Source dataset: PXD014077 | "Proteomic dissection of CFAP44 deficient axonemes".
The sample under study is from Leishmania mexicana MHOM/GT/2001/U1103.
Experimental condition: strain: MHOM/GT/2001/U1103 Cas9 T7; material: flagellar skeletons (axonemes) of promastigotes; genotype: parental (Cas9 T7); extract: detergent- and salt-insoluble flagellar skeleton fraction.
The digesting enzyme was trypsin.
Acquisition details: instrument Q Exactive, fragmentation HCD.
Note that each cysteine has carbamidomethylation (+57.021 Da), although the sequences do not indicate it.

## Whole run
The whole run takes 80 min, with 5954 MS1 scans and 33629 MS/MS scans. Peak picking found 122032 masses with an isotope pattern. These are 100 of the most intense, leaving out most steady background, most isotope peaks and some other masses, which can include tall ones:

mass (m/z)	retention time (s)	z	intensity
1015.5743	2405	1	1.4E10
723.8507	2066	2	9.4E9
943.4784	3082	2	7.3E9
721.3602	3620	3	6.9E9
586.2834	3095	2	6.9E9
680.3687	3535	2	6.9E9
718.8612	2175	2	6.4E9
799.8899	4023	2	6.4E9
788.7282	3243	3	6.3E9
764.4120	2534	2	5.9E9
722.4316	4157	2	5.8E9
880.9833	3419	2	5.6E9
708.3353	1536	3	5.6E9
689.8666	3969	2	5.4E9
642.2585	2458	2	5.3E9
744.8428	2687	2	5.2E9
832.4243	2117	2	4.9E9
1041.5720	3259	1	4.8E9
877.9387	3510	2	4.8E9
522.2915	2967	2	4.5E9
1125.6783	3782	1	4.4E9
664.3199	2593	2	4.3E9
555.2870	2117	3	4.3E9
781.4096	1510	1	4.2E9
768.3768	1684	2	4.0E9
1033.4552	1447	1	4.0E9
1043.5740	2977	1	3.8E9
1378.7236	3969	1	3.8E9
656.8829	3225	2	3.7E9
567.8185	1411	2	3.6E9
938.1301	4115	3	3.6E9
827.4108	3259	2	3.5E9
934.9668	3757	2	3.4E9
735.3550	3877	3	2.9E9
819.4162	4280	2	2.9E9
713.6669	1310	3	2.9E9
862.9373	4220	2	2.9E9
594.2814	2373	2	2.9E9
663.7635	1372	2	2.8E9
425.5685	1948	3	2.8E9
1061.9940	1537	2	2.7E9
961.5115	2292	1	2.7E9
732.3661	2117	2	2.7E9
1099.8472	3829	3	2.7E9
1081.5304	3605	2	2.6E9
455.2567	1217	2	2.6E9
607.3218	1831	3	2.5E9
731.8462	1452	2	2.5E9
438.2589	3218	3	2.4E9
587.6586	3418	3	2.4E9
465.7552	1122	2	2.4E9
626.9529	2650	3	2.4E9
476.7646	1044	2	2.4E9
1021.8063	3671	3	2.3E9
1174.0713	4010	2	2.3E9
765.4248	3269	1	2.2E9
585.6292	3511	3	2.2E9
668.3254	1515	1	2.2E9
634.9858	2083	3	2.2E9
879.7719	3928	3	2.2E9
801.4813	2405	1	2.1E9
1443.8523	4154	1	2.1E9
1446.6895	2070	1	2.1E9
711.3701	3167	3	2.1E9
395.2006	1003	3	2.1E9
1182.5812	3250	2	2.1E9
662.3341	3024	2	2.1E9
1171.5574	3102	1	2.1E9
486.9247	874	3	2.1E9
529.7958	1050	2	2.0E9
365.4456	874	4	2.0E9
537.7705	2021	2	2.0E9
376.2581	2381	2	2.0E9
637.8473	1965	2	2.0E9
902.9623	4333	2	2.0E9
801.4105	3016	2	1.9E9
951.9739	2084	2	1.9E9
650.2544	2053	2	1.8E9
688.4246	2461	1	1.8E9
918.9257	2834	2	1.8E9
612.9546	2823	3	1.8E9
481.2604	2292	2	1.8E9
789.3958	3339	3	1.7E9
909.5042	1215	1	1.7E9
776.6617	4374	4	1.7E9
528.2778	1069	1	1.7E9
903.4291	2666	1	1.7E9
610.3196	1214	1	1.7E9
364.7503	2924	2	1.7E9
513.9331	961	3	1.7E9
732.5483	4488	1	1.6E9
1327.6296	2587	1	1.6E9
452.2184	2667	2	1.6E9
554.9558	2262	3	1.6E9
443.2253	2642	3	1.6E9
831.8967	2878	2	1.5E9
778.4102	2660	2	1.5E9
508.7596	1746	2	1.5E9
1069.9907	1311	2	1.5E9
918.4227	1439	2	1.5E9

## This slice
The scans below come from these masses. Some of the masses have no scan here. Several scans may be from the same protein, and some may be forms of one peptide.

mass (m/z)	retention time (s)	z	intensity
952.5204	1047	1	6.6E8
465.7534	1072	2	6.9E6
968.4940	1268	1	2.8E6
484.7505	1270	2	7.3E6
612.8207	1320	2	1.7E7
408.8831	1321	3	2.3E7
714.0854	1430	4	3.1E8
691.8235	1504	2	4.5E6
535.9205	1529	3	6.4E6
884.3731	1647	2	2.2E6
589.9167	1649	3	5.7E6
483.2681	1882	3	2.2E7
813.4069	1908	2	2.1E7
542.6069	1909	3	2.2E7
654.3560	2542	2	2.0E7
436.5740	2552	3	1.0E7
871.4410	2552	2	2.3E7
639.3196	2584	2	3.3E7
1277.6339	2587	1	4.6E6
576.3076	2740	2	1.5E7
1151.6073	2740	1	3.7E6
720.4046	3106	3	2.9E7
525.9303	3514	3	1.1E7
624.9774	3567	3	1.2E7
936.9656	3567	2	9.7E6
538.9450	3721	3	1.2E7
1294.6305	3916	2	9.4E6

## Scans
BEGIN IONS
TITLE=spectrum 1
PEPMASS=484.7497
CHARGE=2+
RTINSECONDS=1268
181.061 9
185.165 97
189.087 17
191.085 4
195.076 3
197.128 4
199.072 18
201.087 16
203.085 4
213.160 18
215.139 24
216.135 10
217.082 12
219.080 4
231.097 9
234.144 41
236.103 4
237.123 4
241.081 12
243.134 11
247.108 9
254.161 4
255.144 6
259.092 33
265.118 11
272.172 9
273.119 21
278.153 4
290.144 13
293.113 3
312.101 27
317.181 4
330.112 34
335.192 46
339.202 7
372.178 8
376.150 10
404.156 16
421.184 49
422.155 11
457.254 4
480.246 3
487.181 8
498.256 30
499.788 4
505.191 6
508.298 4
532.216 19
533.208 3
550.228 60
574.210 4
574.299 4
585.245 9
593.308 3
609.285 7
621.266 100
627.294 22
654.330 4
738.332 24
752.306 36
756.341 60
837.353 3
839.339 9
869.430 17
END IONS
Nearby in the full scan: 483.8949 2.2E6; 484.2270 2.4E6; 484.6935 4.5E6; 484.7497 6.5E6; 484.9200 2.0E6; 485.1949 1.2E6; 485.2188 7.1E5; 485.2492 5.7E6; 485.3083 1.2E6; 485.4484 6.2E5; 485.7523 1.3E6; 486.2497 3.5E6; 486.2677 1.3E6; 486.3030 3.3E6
Peak labels: y2 +SK (234.144); y3 +T (335.192); y4 +Y (498.256); y5 +E (627.294); y6 +E (756.341); y7 +I (869.430); b2 +VI (213.160); y2-H2O (216.135); y3-H2O (317.181); y4-H2O (480.246); y5-H2O (609.285); y6-H2O (738.332); a2 (185.165); internal IEE (372.178); internal EEY (422.155)
Possible sequences:
1. VIEEYTSK (0.99)
Source protein: Paraflagellar rod protein (LMXM_05_0920, E9AKJ8)

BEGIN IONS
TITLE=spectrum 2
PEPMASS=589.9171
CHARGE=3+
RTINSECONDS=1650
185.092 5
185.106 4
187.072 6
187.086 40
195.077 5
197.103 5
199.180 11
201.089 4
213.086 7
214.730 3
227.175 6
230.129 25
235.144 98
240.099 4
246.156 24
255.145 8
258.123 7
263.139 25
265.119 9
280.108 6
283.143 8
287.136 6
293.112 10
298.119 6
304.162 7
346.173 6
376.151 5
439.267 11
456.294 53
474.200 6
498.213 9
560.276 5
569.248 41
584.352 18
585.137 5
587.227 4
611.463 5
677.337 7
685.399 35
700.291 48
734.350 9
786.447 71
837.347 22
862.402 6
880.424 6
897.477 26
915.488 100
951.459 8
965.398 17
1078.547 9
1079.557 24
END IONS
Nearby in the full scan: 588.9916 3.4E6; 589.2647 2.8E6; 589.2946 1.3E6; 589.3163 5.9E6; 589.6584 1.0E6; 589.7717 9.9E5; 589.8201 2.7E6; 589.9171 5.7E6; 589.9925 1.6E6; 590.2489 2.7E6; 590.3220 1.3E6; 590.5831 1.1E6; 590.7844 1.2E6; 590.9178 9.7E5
Peak labels: y3 +CYR (498.213); y4 +A (569.248); y5 +M (700.291); y6 +H (837.347); y7 +Q (965.398); b2 +AW (258.123); a2 (230.129)
Possible sequences:
1. AWQTNSDQHMACYR (0.90)
Source protein: Paraflagellar rod protein (LMXM_05_0920, E9AKJ8)

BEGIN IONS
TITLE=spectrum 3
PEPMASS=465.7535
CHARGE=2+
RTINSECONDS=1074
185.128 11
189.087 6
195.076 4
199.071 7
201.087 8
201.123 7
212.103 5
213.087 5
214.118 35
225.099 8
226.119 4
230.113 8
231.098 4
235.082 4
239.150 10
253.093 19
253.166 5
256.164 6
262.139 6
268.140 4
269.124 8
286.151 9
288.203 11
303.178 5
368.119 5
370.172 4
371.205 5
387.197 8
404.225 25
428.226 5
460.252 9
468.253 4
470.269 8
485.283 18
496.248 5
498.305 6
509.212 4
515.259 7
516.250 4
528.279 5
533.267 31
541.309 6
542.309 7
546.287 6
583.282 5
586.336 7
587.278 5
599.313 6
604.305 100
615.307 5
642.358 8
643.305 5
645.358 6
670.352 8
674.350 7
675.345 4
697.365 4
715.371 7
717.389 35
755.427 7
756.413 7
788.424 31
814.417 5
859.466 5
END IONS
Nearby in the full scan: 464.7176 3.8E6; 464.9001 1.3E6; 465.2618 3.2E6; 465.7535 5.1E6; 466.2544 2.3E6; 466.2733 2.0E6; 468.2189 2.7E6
Peak labels: y2 +QR (303.178); y3 +T (404.225); y4 +E (533.267); y5 +A (604.305); y6 +L (717.389); y7 +A (788.424); y8 +A (859.466); b3 +AAA (214.118); y2-NH3 (286.151); y3-NH3 (387.197); y4-H2O (515.259); y5-NH3 (587.278); internal AL (185.128); internal AE (201.087); internal TQ-H2O (212.103); internal ET-H2O (213.087); internal TQ (230.113); internal ET (231.098); internal AAL (256.164)
Possible sequences:
1. AAALAETQR (0.99)
Source protein: Paraflagellar rod protein (LMXM_05_0920, E9AKJ8)

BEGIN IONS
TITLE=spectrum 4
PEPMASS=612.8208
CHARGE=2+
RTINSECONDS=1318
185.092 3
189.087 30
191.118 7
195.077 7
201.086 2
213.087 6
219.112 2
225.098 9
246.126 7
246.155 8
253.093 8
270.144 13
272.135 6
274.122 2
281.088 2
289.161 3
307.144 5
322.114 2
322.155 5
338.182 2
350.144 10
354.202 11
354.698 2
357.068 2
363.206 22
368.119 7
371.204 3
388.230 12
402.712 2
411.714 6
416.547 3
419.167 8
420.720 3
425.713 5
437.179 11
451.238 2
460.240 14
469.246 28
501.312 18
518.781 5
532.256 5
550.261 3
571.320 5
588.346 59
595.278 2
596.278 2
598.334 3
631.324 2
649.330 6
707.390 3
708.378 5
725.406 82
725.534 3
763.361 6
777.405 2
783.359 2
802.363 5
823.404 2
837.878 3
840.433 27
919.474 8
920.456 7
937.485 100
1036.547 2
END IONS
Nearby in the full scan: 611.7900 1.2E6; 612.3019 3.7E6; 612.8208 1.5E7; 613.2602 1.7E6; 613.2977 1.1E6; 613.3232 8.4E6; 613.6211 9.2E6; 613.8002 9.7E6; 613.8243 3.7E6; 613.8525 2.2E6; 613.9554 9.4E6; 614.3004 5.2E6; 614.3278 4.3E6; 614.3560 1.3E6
Peak labels: y2 +NR (289.161); y3 +V (388.230); y4 +I (501.312); y5 +S (588.346); y6 +H (725.406); y6²⁺ (363.206); y7 +D (840.433); y7²⁺ (420.720); y8 +P (937.485); y8²⁺ (469.246); y9 +V (1036.547); y9²⁺ (518.781); b2 +TS (189.087); y2-NH3 (272.135); y3-NH3 (371.204); y5-NH3 (571.320); y6-H2O (707.390); y6-NH3 (708.378); y6-H2O²⁺ (354.202); y7-NH3 (823.404); y7-H2O²⁺ (411.714); y8-H2O (919.474); y8-NH3 (920.456); y8-H2O²⁺ (460.240); b3-H2O (270.144); internal PD-CO (185.092); internal PD (213.087); internal HS (225.098); internal DH (253.093); internal HSI (338.182); internal PDH (350.144); internal PDHS (437.179); internal PDHSI (550.261); internal PDHSIV (649.330)
Possible sequences:
1. TSVPDHSIVNR (0.99)
Source protein: Uncharacterized protein (LMXM_11_0690, E9ANL4)

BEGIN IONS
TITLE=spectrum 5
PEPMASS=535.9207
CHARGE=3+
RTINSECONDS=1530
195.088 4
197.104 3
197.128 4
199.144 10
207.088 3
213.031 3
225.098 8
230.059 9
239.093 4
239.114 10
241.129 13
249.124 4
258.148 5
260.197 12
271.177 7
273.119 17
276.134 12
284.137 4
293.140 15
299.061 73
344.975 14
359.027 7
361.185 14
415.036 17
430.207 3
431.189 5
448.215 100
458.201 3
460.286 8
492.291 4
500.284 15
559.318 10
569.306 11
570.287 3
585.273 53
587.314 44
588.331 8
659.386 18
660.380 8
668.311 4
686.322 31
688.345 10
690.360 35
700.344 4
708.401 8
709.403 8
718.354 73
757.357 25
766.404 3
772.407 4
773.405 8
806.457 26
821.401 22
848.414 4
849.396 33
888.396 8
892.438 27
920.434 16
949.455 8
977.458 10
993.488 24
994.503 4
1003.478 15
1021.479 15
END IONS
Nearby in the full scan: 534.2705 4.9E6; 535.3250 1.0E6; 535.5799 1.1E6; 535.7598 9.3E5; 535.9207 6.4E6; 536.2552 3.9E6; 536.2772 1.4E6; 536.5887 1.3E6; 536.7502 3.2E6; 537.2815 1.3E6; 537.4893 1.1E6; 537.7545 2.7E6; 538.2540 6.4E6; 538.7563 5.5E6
Peak labels: y3 +ADR (361.185); y4 +S (448.215); y5 +H (585.273); y5²⁺ (293.140); y6 +T (686.322); y7 +A (757.357); y8 +M (888.396); b4 (500.284); b5 +S (587.314); b6 +M (718.354); b7 +M (849.396); b8 +A (920.434); b9 +T (1021.479); y2-NH3 (273.119); y4-H2O (430.207); y4-NH3 (431.189); y5-H2O²⁺ (284.137); y6-H2O (668.311); b2-NH3 (241.129); b5-H2O (569.306); b5-NH3 (570.287); b6-H2O (700.344); b9-H2O (1003.478); a5 (559.318); a6 (690.360); a7 (821.401); a8 (892.438); a9 (993.488); internal HS-CO (197.104); internal HS-H2O (207.088); internal HS (225.098); internal TH (239.114)
Possible sequences:
1. TRLESMMATHSADR (0.99)
Source protein: Uncharacterized protein (LMXM_28_2540, E9B076)

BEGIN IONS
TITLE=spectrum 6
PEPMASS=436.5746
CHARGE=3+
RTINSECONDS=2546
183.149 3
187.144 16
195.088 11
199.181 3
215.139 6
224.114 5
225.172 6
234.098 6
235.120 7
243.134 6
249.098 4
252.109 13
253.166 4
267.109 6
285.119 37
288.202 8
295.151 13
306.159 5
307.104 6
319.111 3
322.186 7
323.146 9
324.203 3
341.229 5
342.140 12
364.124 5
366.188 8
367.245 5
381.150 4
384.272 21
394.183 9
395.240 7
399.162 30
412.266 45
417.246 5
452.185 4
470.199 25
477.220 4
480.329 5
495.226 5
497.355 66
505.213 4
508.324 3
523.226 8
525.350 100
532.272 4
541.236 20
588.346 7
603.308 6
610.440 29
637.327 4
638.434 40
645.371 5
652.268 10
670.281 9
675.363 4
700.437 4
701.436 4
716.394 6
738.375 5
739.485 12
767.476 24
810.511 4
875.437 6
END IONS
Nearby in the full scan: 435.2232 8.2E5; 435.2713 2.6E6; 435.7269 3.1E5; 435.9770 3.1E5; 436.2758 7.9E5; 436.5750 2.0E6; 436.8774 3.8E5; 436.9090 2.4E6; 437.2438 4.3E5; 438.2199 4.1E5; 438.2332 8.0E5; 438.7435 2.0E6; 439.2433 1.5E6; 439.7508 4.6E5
Peak labels: y2 +HE (285.119); y3 +G (342.140); y4 +G (399.162); y5 +A (470.199); y6 +A (541.236); y7 +E (670.281); b3 +RIA (341.229); b4 +A (412.266); b5 +L (525.350); b6 +L (638.434); b7 +E (767.476); y2-H2O (267.109); y4-H2O (381.150); y5-H2O (452.185); y6-H2O (523.226); y7-H2O (652.268); b2-NH3 (253.166); b3-NH3 (324.203); b4-NH3 (395.240); b5-NH3 (508.324); a4 (384.272); a5 (497.355); a6 (610.440); a7 (739.485); internal GH (195.088); internal LE-CO (215.139); internal LE (243.134); internal GGH (252.109); internal AGGH (323.146)
Possible sequences:
1. RIAALLEAAGGHE (0.99)
Source protein: Uncharacterized protein (LMXM_11_0690, E9ANL4)

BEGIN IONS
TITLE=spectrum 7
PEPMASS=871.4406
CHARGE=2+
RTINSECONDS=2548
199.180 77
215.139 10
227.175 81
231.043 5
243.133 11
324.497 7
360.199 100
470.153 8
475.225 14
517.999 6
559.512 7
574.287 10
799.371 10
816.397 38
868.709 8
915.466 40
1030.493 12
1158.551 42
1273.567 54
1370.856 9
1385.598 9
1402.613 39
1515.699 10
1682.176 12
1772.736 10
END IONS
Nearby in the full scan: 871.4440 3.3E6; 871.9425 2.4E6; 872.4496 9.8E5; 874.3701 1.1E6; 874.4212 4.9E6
Peak labels: y4 (360.199); y5 +D (475.225); y6 +V (574.287); y8 +NQ (816.397); y9 +V (915.466); y10 +D (1030.493); y12 +GA (1158.551); y13 +N(deam) (1273.567); y14 +E (1402.613); y15 +I (1515.699); b2 +IL (227.175); y8-NH3 (799.371); y14-NH3 (1385.598); a2 (199.180); internal IE-CO (215.139); internal IE (243.133)
Possible sequences:
1. ILIEN(deam)GADVNQVDGAGR (0.99)
Source protein: Uncharacterized protein (LMXM_11_0690, E9ANL4)

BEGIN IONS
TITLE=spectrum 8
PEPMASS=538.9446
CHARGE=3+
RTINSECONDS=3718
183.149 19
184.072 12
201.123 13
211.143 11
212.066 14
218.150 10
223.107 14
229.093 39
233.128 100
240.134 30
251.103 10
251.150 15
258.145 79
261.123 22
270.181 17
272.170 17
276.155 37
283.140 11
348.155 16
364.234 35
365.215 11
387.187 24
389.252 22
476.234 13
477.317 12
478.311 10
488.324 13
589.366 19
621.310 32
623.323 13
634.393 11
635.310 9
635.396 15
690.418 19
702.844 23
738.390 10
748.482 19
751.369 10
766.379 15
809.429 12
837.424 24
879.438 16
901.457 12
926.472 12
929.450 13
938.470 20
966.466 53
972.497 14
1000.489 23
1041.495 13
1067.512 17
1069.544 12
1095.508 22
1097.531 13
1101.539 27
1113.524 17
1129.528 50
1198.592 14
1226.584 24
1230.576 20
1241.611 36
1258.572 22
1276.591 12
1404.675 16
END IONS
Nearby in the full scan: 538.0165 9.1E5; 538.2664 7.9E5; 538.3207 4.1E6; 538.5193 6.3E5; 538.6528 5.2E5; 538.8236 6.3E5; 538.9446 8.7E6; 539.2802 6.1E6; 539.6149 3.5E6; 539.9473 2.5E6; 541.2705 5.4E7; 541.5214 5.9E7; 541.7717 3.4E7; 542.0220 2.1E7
Peak labels: y2 +EK (276.155); y4 +AE (476.234); y7 +RFF (926.472); y8 +D (1041.495); y10 +SL (1241.611); y10²⁺ (621.310); y11 +Y (1404.675); y11²⁺ (702.844); y12²⁺ +P (751.369); b2 +LP (211.143); y2-H2O (258.145); y3-H2O (387.187); a2 (183.149); internal PYS (348.155)
Possible sequences:
1. LPYSLDRFFAEEK (0.99)
Source protein: Uncharacterized protein (LMXM_28_2540, E9B076)

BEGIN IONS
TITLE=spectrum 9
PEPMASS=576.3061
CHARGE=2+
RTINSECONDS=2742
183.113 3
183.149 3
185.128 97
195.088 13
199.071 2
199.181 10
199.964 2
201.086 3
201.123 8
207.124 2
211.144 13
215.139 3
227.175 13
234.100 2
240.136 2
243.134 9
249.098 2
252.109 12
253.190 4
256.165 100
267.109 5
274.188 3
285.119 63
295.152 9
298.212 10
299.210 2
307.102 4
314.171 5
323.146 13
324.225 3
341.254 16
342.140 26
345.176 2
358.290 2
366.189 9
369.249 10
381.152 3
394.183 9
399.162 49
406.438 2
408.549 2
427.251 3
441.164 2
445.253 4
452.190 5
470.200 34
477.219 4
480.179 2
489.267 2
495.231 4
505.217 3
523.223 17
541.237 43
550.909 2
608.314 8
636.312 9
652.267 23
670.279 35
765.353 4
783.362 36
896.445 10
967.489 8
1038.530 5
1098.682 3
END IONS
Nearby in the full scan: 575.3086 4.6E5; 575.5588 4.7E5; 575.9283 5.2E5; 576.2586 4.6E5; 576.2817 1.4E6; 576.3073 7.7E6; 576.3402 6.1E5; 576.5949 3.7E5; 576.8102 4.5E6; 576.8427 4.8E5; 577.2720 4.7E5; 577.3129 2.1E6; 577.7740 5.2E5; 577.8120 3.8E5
Relative to scan 6, the neutral mass is about 156.10 Da lighter. Recurring here: that scan's y2, y3, y4, y5, y6 and y7. Moved by the same mass: that scan's b3 to 185.128 (b2 here), b4 to 256.165 (b3 here), b5 to 369.249 (b4 here).
Peak labels: y2 +HE (285.119); y3 +G (342.140); y4 +G (399.162); y5 +A (470.200); y6 +A (541.237); y7 +E (670.279); y8 +L (783.362); y9 +L (896.445); y10 +A (967.489); y11 +A (1038.530); b2 +IA (185.128); b3 +A (256.165); b4 +L (369.249); y2-H2O (267.109); y4-H2O (381.152); y5-H2O (452.190); y6-H2O (523.223); y7-H2O (652.267); y8-H2O (765.353); a4 (341.254); internal GH (195.088); internal LL-CO (199.181); internal EA (201.086); internal LE-CO (215.139); internal LL (227.175); internal LE (243.134); internal GGH (252.109); internal ALL (298.212); internal LEA (314.171); internal AGGH (323.146)
Possible sequences:
1. IAALLEAAGGHE (0.99)
Source protein: Uncharacterized protein (LMXM_11_0690, E9ANL4)

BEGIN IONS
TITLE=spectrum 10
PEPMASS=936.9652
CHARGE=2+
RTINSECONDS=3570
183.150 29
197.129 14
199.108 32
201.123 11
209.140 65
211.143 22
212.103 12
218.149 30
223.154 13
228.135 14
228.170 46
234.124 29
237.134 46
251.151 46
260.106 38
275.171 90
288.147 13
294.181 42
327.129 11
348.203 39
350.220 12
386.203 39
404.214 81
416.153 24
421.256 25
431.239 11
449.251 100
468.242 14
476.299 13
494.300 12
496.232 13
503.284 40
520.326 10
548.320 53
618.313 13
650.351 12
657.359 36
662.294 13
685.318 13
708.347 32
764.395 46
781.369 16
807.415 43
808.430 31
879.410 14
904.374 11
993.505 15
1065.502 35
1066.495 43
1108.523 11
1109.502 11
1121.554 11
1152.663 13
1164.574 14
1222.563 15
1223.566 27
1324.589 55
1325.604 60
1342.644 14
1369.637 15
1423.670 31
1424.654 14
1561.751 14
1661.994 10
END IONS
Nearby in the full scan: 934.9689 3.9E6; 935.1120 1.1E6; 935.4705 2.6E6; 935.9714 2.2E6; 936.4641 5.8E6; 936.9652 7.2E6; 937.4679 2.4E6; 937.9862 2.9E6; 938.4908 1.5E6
Peak labels: y2 +AK (218.149); y3 +G (275.171); y4 +E (404.214); y5 +V (503.284); y6 +F (650.351); y7 +N (764.395); y8 +D (879.410); y9 +W (1065.502); y10 +V (1164.574); y11 +C (1324.589); y12 +V (1423.670); b2 +TP (199.108); b4 +LH (449.251); b5 +V (548.320); b6 +C (708.347); b7 +V (807.415); b8 +W (993.505); b9 +D (1108.523); b10 +N (1222.563); b11 +F (1369.637); b11²⁺ (685.318); y2-NH3 (201.123); y4-H2O (386.203); b3-H2O (294.181); b4-H2O (431.239); a4 (421.256); a5 (520.326); internal PL-CO (183.150); internal HV-CO (209.140); internal PL (211.143); internal LH-CO (223.154); internal HV (237.134); internal LH (251.151); internal VC (260.106); internal PLH (348.203); internal LHV (350.220); internal WDN (416.153); internal HVCV (496.232); b10 M+1 (1223.566)
Possible sequences:
1. TPLHVCVWDNFVEGAK via the M+1 peak (0.99)
Source protein: Uncharacterized protein (LMXM_11_0690, E9ANL4)

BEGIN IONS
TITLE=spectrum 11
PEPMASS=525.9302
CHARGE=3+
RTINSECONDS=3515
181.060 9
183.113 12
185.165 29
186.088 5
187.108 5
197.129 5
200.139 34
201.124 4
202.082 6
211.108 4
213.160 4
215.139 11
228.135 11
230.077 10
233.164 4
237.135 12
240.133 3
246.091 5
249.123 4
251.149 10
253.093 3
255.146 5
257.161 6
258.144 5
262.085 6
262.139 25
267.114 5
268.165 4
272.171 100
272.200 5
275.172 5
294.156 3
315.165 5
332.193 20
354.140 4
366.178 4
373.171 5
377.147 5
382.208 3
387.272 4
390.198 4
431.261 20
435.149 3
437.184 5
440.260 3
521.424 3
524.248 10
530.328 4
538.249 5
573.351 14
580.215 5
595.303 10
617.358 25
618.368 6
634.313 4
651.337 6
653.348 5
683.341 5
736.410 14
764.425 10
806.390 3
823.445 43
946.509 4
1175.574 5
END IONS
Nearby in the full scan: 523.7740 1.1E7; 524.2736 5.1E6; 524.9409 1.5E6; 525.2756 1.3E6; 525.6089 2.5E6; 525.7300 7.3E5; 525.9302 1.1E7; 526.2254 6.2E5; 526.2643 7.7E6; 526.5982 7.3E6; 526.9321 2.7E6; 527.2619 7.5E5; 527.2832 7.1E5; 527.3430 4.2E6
Peak labels: nothing assigned
Possible sequences: unidentified

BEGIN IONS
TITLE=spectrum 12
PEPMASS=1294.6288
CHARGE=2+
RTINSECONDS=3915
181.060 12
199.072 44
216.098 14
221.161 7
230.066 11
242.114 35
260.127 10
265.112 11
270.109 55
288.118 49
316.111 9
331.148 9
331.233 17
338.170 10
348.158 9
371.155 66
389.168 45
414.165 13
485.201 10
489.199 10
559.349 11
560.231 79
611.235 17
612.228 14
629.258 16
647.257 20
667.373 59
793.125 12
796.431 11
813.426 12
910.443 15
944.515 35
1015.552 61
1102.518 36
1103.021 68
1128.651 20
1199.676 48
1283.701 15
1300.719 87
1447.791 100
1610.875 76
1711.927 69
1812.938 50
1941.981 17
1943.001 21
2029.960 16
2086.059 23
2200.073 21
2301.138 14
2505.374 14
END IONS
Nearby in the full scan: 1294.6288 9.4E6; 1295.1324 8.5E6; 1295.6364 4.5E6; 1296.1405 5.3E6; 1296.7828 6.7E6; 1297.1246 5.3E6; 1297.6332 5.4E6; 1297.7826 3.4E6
Peak labels: y3 +ALK (331.233); y5 +VE (559.349); y8 +NRD (944.515); y9 +A (1015.552); y10 +I (1128.651); y11 +A (1199.676); y12 +T (1300.719); y13 +F (1447.791); y14 +Y (1610.875); y15 +T (1711.927); y16 +T (1812.938); y17 +E (1941.981); y19 +GS (2086.059); y20 +N (2200.073); y21 +T (2301.138); b3 +(ac)-SSA (288.118); b4 +T (389.168); b6 +NG (560.231); b7 +S (647.257); y12-NH3 (1283.701); b2-H2O (199.072); b3-H2O (270.109); b4-H2O (371.155); b5-H2O (485.201); b7-H2O (629.258); a3 (260.127); internal TN (216.098); y17 M+1 (1943.001)
Possible sequences:
1. (ac)-SSATNGSETTYFTAIANRDVEALK (0.99)
Source protein: Uncharacterized protein (LMXM_11_0690, E9ANL4)

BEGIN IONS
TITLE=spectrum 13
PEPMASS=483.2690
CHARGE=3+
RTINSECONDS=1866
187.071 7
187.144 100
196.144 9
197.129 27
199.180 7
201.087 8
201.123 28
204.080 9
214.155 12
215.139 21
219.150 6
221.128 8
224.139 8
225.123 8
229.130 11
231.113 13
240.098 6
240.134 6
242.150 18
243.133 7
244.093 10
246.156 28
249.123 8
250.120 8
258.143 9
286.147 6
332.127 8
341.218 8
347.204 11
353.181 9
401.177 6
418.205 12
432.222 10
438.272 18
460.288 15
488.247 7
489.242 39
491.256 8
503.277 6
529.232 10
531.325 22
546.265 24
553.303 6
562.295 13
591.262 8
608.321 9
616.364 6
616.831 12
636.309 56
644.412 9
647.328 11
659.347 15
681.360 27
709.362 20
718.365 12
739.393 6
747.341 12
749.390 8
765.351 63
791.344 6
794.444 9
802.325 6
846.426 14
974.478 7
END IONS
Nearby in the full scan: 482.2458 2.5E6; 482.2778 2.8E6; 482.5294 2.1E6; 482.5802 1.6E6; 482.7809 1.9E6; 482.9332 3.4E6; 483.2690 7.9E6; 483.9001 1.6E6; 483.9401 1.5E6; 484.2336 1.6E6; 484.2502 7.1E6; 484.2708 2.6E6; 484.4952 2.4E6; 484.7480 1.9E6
Peak labels: y7²⁺ (432.222); y10²⁺ +QLQ (616.831); b2 +TL (215.139); y5-NH3 (647.328); y6-NH3 (718.365); y7-NH3 (846.426); y8-NH3 (974.478); y10-NH3²⁺ (608.321); b2-H2O (197.129); b4-H2O (438.272); a2 (187.144)
Possible sequences:
1. TLQLQQATTMRR via the M+1 peak (0.60)
2. other (0.40)
Source protein: Uncharacterized protein (LMXM_28_2540, E9B076), if the peptide is right

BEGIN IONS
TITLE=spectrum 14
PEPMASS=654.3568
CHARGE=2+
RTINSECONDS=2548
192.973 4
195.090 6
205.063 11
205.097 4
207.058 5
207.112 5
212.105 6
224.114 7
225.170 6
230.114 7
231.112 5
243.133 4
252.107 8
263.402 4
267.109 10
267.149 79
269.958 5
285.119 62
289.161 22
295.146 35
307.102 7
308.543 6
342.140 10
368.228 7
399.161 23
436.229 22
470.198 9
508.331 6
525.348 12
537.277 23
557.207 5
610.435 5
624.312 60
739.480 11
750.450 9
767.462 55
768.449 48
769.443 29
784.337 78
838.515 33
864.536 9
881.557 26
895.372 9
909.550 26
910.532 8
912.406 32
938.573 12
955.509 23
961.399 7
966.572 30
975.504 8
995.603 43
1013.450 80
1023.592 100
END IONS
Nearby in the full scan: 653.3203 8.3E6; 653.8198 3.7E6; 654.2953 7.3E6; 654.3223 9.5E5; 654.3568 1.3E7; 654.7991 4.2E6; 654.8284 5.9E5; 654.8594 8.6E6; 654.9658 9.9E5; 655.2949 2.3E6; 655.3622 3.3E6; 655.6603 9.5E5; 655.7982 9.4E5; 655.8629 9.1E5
The same neutral mass as scan 6, in a different charge state and at about the same time. The peaks in common include scan 6's b5, y2, y3, y4 and y5.
Peak labels: y2 +HE (285.119); y3 +G (342.140); y4 +G (399.161); y5 +A (470.198); b5 (525.348); b8 +LEA (838.515); b9 +A (909.550); b10 +G (966.572); b11 +G (1023.592); y2-H2O (267.109); b7-NH3 (750.450); a9 (881.557); a10 (938.573); a11 (995.603); internal GGH (252.107)
Possible sequences:
1. RIAALLEAAGGHE (0.90)
Source protein: Uncharacterized protein (LMXM_11_0690, E9ANL4)
Apparently also in the isolation window: FFTQCSTFGGR, 2+, precursor 654.30. Ions: y3 (289.161); b2 (295.146); y4 (436.229); y5 (537.277); y6 (624.312); y7 (784.337); y9 (1013.450)

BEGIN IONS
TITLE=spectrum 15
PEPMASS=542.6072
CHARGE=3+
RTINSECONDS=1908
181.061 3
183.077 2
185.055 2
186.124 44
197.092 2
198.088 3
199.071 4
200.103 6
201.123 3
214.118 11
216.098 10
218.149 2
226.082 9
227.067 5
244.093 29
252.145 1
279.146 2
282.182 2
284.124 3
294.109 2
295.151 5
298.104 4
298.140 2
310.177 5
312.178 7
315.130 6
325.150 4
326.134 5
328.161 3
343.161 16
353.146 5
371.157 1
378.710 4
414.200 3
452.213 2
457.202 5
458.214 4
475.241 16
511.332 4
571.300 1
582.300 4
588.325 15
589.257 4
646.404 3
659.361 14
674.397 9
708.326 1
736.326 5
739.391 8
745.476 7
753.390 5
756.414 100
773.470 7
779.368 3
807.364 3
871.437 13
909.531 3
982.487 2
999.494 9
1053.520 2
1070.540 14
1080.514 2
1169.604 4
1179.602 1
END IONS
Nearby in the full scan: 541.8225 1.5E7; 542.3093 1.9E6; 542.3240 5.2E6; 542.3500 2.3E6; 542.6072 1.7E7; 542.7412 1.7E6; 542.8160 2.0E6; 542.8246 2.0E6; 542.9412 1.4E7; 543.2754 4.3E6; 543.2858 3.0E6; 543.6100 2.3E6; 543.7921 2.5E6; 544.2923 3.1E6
Peak labels: y2 +HR (312.178); y3 +Y (475.241); y4 +L (588.325); y5 +A (659.361); y6 +P (756.414); y6²⁺ (378.710); y7 +D (871.437); y8 +Q (999.494); y9 +A (1070.540); y10 +V (1169.604); b2 +NV (214.118); b3 +N (328.161); b4 +E (457.202); y2-NH3 (295.151); y3-NH3 (458.214); y4-NH3 (571.300); y6-NH3 (739.391); b2-NH3 (197.092); a2 (186.124); internal AQ (200.103); internal NE-CO (216.098); internal NE-H2O (226.082); internal NE (244.093); internal PAL (282.182); internal DPA (284.124); internal AQD (315.130); internal VNE-H2O (325.150); internal VNE (343.161); internal NEVA (414.200); internal PALYH (582.300)
Possible sequences:
1. NVNEVAQDPALYHR (0.99)
Source protein: Uncharacterized protein (LMXM_11_0690, E9ANL4)

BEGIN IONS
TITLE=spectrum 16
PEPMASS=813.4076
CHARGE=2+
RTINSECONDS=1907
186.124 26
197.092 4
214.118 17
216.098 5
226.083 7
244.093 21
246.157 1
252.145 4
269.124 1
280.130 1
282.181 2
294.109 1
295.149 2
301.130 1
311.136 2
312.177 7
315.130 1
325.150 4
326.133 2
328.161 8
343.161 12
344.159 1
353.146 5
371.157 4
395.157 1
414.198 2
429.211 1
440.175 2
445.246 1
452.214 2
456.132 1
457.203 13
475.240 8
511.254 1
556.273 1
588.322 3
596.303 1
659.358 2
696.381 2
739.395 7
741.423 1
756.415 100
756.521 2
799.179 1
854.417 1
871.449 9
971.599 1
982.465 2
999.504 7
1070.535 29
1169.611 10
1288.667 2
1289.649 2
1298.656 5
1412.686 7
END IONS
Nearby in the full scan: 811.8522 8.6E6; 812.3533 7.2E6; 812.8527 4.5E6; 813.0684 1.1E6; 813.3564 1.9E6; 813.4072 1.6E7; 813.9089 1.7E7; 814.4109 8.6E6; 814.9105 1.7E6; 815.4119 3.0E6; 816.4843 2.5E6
The same neutral mass as scan 15, in a different charge state and at about the same time. The peaks in common include that scan's y3, y4, y5, y6, y7, y8, y9 and y10.
Peak labels: y2 +HR (312.177); y3 +Y (475.240); y4 +L (588.322); y5 +A (659.358); y6 +P (756.415); y7 +D (871.449); y8 +Q (999.504); y9 +A (1070.535); y10 +V (1169.611); y11 +E (1298.656); y12 +N (1412.686); b2 +NV (214.118); b3 +N (328.161); b4 +E (457.203); b5 +V (556.273); y2-NH3 (295.149); y6-NH3 (739.395); y7-NH3 (854.417); y8-NH3 (982.465); b2-NH3 (197.092); b3-NH3 (311.136); b4-NH3 (440.175); a2 (186.124); a4 (429.211); internal NE-CO (216.098); internal NE-H2O (226.083); internal NE (244.093); internal PAL (282.181); internal YH (301.130); internal AQD (315.130); internal VNE-H2O (325.150); internal VNE (343.161); internal NEVA (414.198); internal PALY (445.246)
Possible sequences:
1. NVNEVAQDPALYHR (0.99)
Source protein: Uncharacterized protein (LMXM_11_0690, E9ANL4)

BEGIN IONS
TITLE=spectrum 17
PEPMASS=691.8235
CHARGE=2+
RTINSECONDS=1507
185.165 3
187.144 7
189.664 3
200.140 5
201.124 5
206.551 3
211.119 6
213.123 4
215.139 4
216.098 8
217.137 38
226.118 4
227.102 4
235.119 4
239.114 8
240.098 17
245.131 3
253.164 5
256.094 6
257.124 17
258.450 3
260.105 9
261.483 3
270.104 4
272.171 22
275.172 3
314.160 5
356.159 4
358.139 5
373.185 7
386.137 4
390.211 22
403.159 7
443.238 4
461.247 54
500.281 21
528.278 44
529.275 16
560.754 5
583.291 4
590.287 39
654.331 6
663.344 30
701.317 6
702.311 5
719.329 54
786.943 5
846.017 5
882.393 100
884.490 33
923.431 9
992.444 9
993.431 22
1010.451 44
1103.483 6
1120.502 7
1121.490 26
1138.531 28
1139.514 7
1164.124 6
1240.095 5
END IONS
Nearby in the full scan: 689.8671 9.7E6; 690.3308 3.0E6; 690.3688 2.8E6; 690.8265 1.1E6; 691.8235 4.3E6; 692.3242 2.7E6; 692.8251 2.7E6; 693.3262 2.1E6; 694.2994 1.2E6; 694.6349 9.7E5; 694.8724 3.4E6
Peak labels: y3 +SQR (390.211); y4 +A (461.247); y5 +E (590.287); y6 +E (719.329); y7 +Y (882.393); y8 +Q (1010.451); b2 +LM (245.131); b8 (993.431); y4-H2O (443.238); y6-H2O (701.317); y8-H2O (992.444); y9-H2O (1120.502); y9-NH3 (1121.490); y9-H2O²⁺ (560.754); b3-NH3 (356.159); a2 (217.137); internal SQ (216.098); internal QQ (257.124); internal MQ (260.105)
Possible sequences:
1. LMQQYEEASQR (0.99)
Source protein: Paraflagellar rod protein (LMXM_05_0920, E9AKJ8)

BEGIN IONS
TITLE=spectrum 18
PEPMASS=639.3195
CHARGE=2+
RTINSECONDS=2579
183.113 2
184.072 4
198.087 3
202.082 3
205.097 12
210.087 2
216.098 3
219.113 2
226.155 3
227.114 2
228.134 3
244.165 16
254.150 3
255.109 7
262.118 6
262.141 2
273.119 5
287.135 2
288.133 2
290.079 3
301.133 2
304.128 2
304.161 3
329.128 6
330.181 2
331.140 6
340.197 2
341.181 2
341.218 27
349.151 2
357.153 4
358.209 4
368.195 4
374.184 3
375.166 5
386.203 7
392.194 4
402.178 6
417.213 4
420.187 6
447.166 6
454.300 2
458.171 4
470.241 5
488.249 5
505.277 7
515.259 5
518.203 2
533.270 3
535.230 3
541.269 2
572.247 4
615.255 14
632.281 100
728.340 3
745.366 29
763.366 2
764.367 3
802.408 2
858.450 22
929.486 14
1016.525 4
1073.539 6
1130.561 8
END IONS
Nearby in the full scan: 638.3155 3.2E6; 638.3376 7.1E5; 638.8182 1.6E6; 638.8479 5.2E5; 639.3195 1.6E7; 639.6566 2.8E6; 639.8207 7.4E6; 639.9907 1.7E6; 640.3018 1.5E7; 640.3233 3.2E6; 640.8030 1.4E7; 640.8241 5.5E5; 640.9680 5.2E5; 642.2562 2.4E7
Peak labels: y2 +ER (304.161); y4 +AC (535.230); y5 +P (632.281); y6 +I (745.366); y7 +L (858.450); y8 +A (929.486); y9 +S (1016.525); y10 +G (1073.539); y11 +G (1130.561); b2 +FG (205.097); b3 +G (262.118); b4 +S (349.151); b5 +A (420.187); b6 +L (533.270); y2-NH3 (287.135); y3-NH3 (447.166); y4-NH3 (518.203); y5-NH3 (615.255); y6-NH3 (728.340); b4-H2O (331.140); b5-H2O (402.178); b6-H2O (515.259); a5 (392.194); a6 (505.277); internal GGS-H2O (184.072); internal GSA-H2O (198.087); internal GGS (202.082); internal GSA (216.098); internal GGSA (273.119); internal CE (290.079); internal PAC (329.128); internal PACE (458.171)
Possible sequences:
1. FGGSALIPACER (0.99)
Source protein: Uncharacterized protein (LMXM_11_0690, E9ANL4)

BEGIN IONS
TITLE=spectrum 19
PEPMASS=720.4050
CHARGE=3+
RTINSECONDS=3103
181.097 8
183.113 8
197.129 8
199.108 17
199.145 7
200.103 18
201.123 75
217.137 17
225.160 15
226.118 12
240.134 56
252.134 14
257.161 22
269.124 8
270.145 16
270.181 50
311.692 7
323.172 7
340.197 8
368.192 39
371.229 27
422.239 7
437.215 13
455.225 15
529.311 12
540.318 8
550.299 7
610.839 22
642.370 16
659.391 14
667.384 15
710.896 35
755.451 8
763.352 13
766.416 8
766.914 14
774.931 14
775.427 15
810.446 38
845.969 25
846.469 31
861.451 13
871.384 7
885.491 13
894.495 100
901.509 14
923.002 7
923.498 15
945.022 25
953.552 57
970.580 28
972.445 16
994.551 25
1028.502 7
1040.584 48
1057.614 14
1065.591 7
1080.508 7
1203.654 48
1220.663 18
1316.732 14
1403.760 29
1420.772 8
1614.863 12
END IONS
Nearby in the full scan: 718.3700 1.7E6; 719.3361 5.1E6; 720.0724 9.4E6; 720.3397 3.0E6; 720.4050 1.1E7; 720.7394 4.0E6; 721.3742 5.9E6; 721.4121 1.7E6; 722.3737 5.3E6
Peak labels: y5 (659.391); y8 +PTL (970.580); y9 +S (1057.614); y9²⁺ (529.311); y10 +Y (1220.663); y10²⁺ (610.839); y11²⁺ +L (667.384); y12 +S (1420.772); y12²⁺ (710.896); y13²⁺ +Q (774.931); y14²⁺ +A (810.446); y15²⁺ +A (845.969); y16²⁺ +P (894.495); y17²⁺ +T (945.022); y18²⁺ +V (994.551); b3 +AVV (270.181); b4 +T (371.229); y5-NH3 (642.370); y6-NH3 (755.451); y8-NH3 (953.552); y9-NH3 (1040.584); y10-NH3 (1203.654); y11-NH3 (1316.732); y12-NH3 (1403.760); y13-NH3²⁺ (766.416); y16-H2O²⁺ (885.491); internal TP-H2O (181.097); internal VT-H2O (183.113); internal TP (199.108); internal VV (199.145); internal AQ (200.103); internal VT (201.123); internal PAA (240.134); internal TPA-H2O (252.134); internal TPA (270.145); internal PAAQ (368.192); internal PAAQS (455.225); y13-NH3²⁺ M+1 (766.914); y13²⁺ M+1 (775.427); y15²⁺ M+1 (846.469)
Possible sequences:
1. AVVTPAAQSLYSPTLSQLRR via the M+1 peak (0.99)
Source protein: Uncharacterized protein (LMXM_28_2540, E9B076)

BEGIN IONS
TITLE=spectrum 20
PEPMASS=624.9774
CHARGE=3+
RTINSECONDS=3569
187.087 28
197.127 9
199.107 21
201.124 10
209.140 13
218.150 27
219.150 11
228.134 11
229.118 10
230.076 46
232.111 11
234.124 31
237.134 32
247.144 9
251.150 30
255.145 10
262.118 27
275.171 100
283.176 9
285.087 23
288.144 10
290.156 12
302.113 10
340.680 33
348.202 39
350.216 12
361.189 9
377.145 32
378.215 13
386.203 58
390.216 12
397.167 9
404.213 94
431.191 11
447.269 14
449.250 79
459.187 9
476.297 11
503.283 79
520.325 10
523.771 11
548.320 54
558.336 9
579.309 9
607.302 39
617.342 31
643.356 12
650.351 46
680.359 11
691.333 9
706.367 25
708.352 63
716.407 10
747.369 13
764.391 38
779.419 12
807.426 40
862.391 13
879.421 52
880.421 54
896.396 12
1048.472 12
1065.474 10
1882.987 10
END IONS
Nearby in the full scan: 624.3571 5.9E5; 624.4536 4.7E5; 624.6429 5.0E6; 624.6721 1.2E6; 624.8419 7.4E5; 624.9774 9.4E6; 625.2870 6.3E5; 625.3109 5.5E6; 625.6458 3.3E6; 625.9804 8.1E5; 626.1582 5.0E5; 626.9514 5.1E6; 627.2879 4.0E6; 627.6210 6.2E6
Peak labels: y2 +AK (218.150); y3 +G (275.171); y4 +E (404.213); y5 +V (503.283); y6 +F (650.351); y7 +N (764.391); y8 +D (879.421); b2 +TP (199.107); b4 +LH (449.250); b5 +V (548.320); b6 +C (708.352); b7 +V (807.426); y2-NH3 (201.124); y4-H2O (386.203); y7-NH3 (747.369); y8-NH3 (862.391); y9-NH3 (1048.472); a5 (520.325); a6 (680.359); a7 (779.419); internal HV-CO (209.140); internal FV-CO (219.150); internal VE (229.118); internal DN (230.076); internal NF-CO (234.124); internal HV (237.134); internal FV (247.144); internal LH (251.150); internal NF (262.118); internal WD (302.113); internal PLH (348.202); internal LHV (350.216); internal NFV (361.189); internal DNF (377.145); internal HVC (397.167); internal PLHV (447.269); internal PLHVC (607.302); internal PLHVCV (706.367); y8 M+1 (880.421)
Possible sequences:
1. TPLHVCVWDNFVEGAK via the M+1 peak (0.99)
Source protein: Uncharacterized protein (LMXM_11_0690, E9ANL4)

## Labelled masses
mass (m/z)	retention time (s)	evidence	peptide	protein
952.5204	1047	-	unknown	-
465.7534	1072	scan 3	AAALAETQR	Paraflagellar rod protein (E9AKJ8)
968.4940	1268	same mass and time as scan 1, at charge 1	VIEEYTSK	Paraflagellar rod protein (E9AKJ8)
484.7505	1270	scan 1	VIEEYTSK	Paraflagellar rod protein (E9AKJ8)
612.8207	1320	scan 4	TSVPDHSIVNR	Uncharacterized protein (E9ANL4)
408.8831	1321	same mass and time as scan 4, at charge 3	TSVPDHSIVNR	Uncharacterized protein (E9ANL4)
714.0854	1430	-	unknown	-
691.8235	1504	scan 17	LMQQYEEASQR	Paraflagellar rod protein (E9AKJ8)
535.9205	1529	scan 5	TRLESMMATHSADR	Uncharacterized protein (E9B076)
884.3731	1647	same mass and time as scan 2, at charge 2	AWQTNSDQHMACYR	Paraflagellar rod protein (E9AKJ8)
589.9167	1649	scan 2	AWQTNSDQHMACYR	Paraflagellar rod protein (E9AKJ8)
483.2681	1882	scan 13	TLQLQQATTMRR via the M+1 peak (uncertain)	Uncharacterized protein (E9B076), if the peptide is right
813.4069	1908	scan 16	NVNEVAQDPALYHR	Uncharacterized protein (E9ANL4)
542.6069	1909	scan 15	NVNEVAQDPALYHR	Uncharacterized protein (E9ANL4)
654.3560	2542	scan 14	RIAALLEAAGGHE	Uncharacterized protein (E9ANL4)
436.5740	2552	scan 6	RIAALLEAAGGHE	Uncharacterized protein (E9ANL4)
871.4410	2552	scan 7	ILIEN(deam)GADVNQVDGAGR	Uncharacterized protein (E9ANL4)
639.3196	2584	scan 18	FGGSALIPACER	Uncharacterized protein (E9ANL4)
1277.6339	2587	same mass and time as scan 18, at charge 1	FGGSALIPACER	Uncharacterized protein (E9ANL4)
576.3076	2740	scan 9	IAALLEAAGGHE	Uncharacterized protein (E9ANL4)
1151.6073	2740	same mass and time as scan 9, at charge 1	IAALLEAAGGHE	Uncharacterized protein (E9ANL4)
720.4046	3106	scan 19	AVVTPAAQSLYSPTLSQLRR via the M+1 peak	Uncharacterized protein (E9B076)
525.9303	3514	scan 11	unknown	-
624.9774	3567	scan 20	TPLHVCVWDNFVEGAK via the M+1 peak	Uncharacterized protein (E9ANL4)
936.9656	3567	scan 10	TPLHVCVWDNFVEGAK via the M+1 peak	Uncharacterized protein (E9ANL4)
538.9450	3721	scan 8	LPYSLDRFFAEEK	Uncharacterized protein (E9B076)
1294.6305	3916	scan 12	(ac)-SSATNGSETTYFTAIANRDVEALK	Uncharacterized protein (E9ANL4)

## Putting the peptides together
- Scans 1, 2, 3 and 17: 4 peptides of Paraflagellar rod protein (LMXM_05_0920, E9AKJ8). These scans cover residues 138-148, 606-613, 652-665 and 713-721 of its 1074 residues.
- Scans 4, 6, 7, 9, 10, 12, 14, 15, 16, 18 and 20: 8 peptides of Uncharacterized protein (LMXM_11_0690, E9ANL4). These scans cover residues 2-25, 33-62, 117-139, 185-201 and 214-226 of its 226 residues.
- Scans 5, 8 and 19: 3 peptides of Uncharacterized protein (LMXM_28_2540, E9B076). These scans cover residues 668-681, 940-959 and 1001-1013 of its 1504 residues. Scan 13 may belong here too.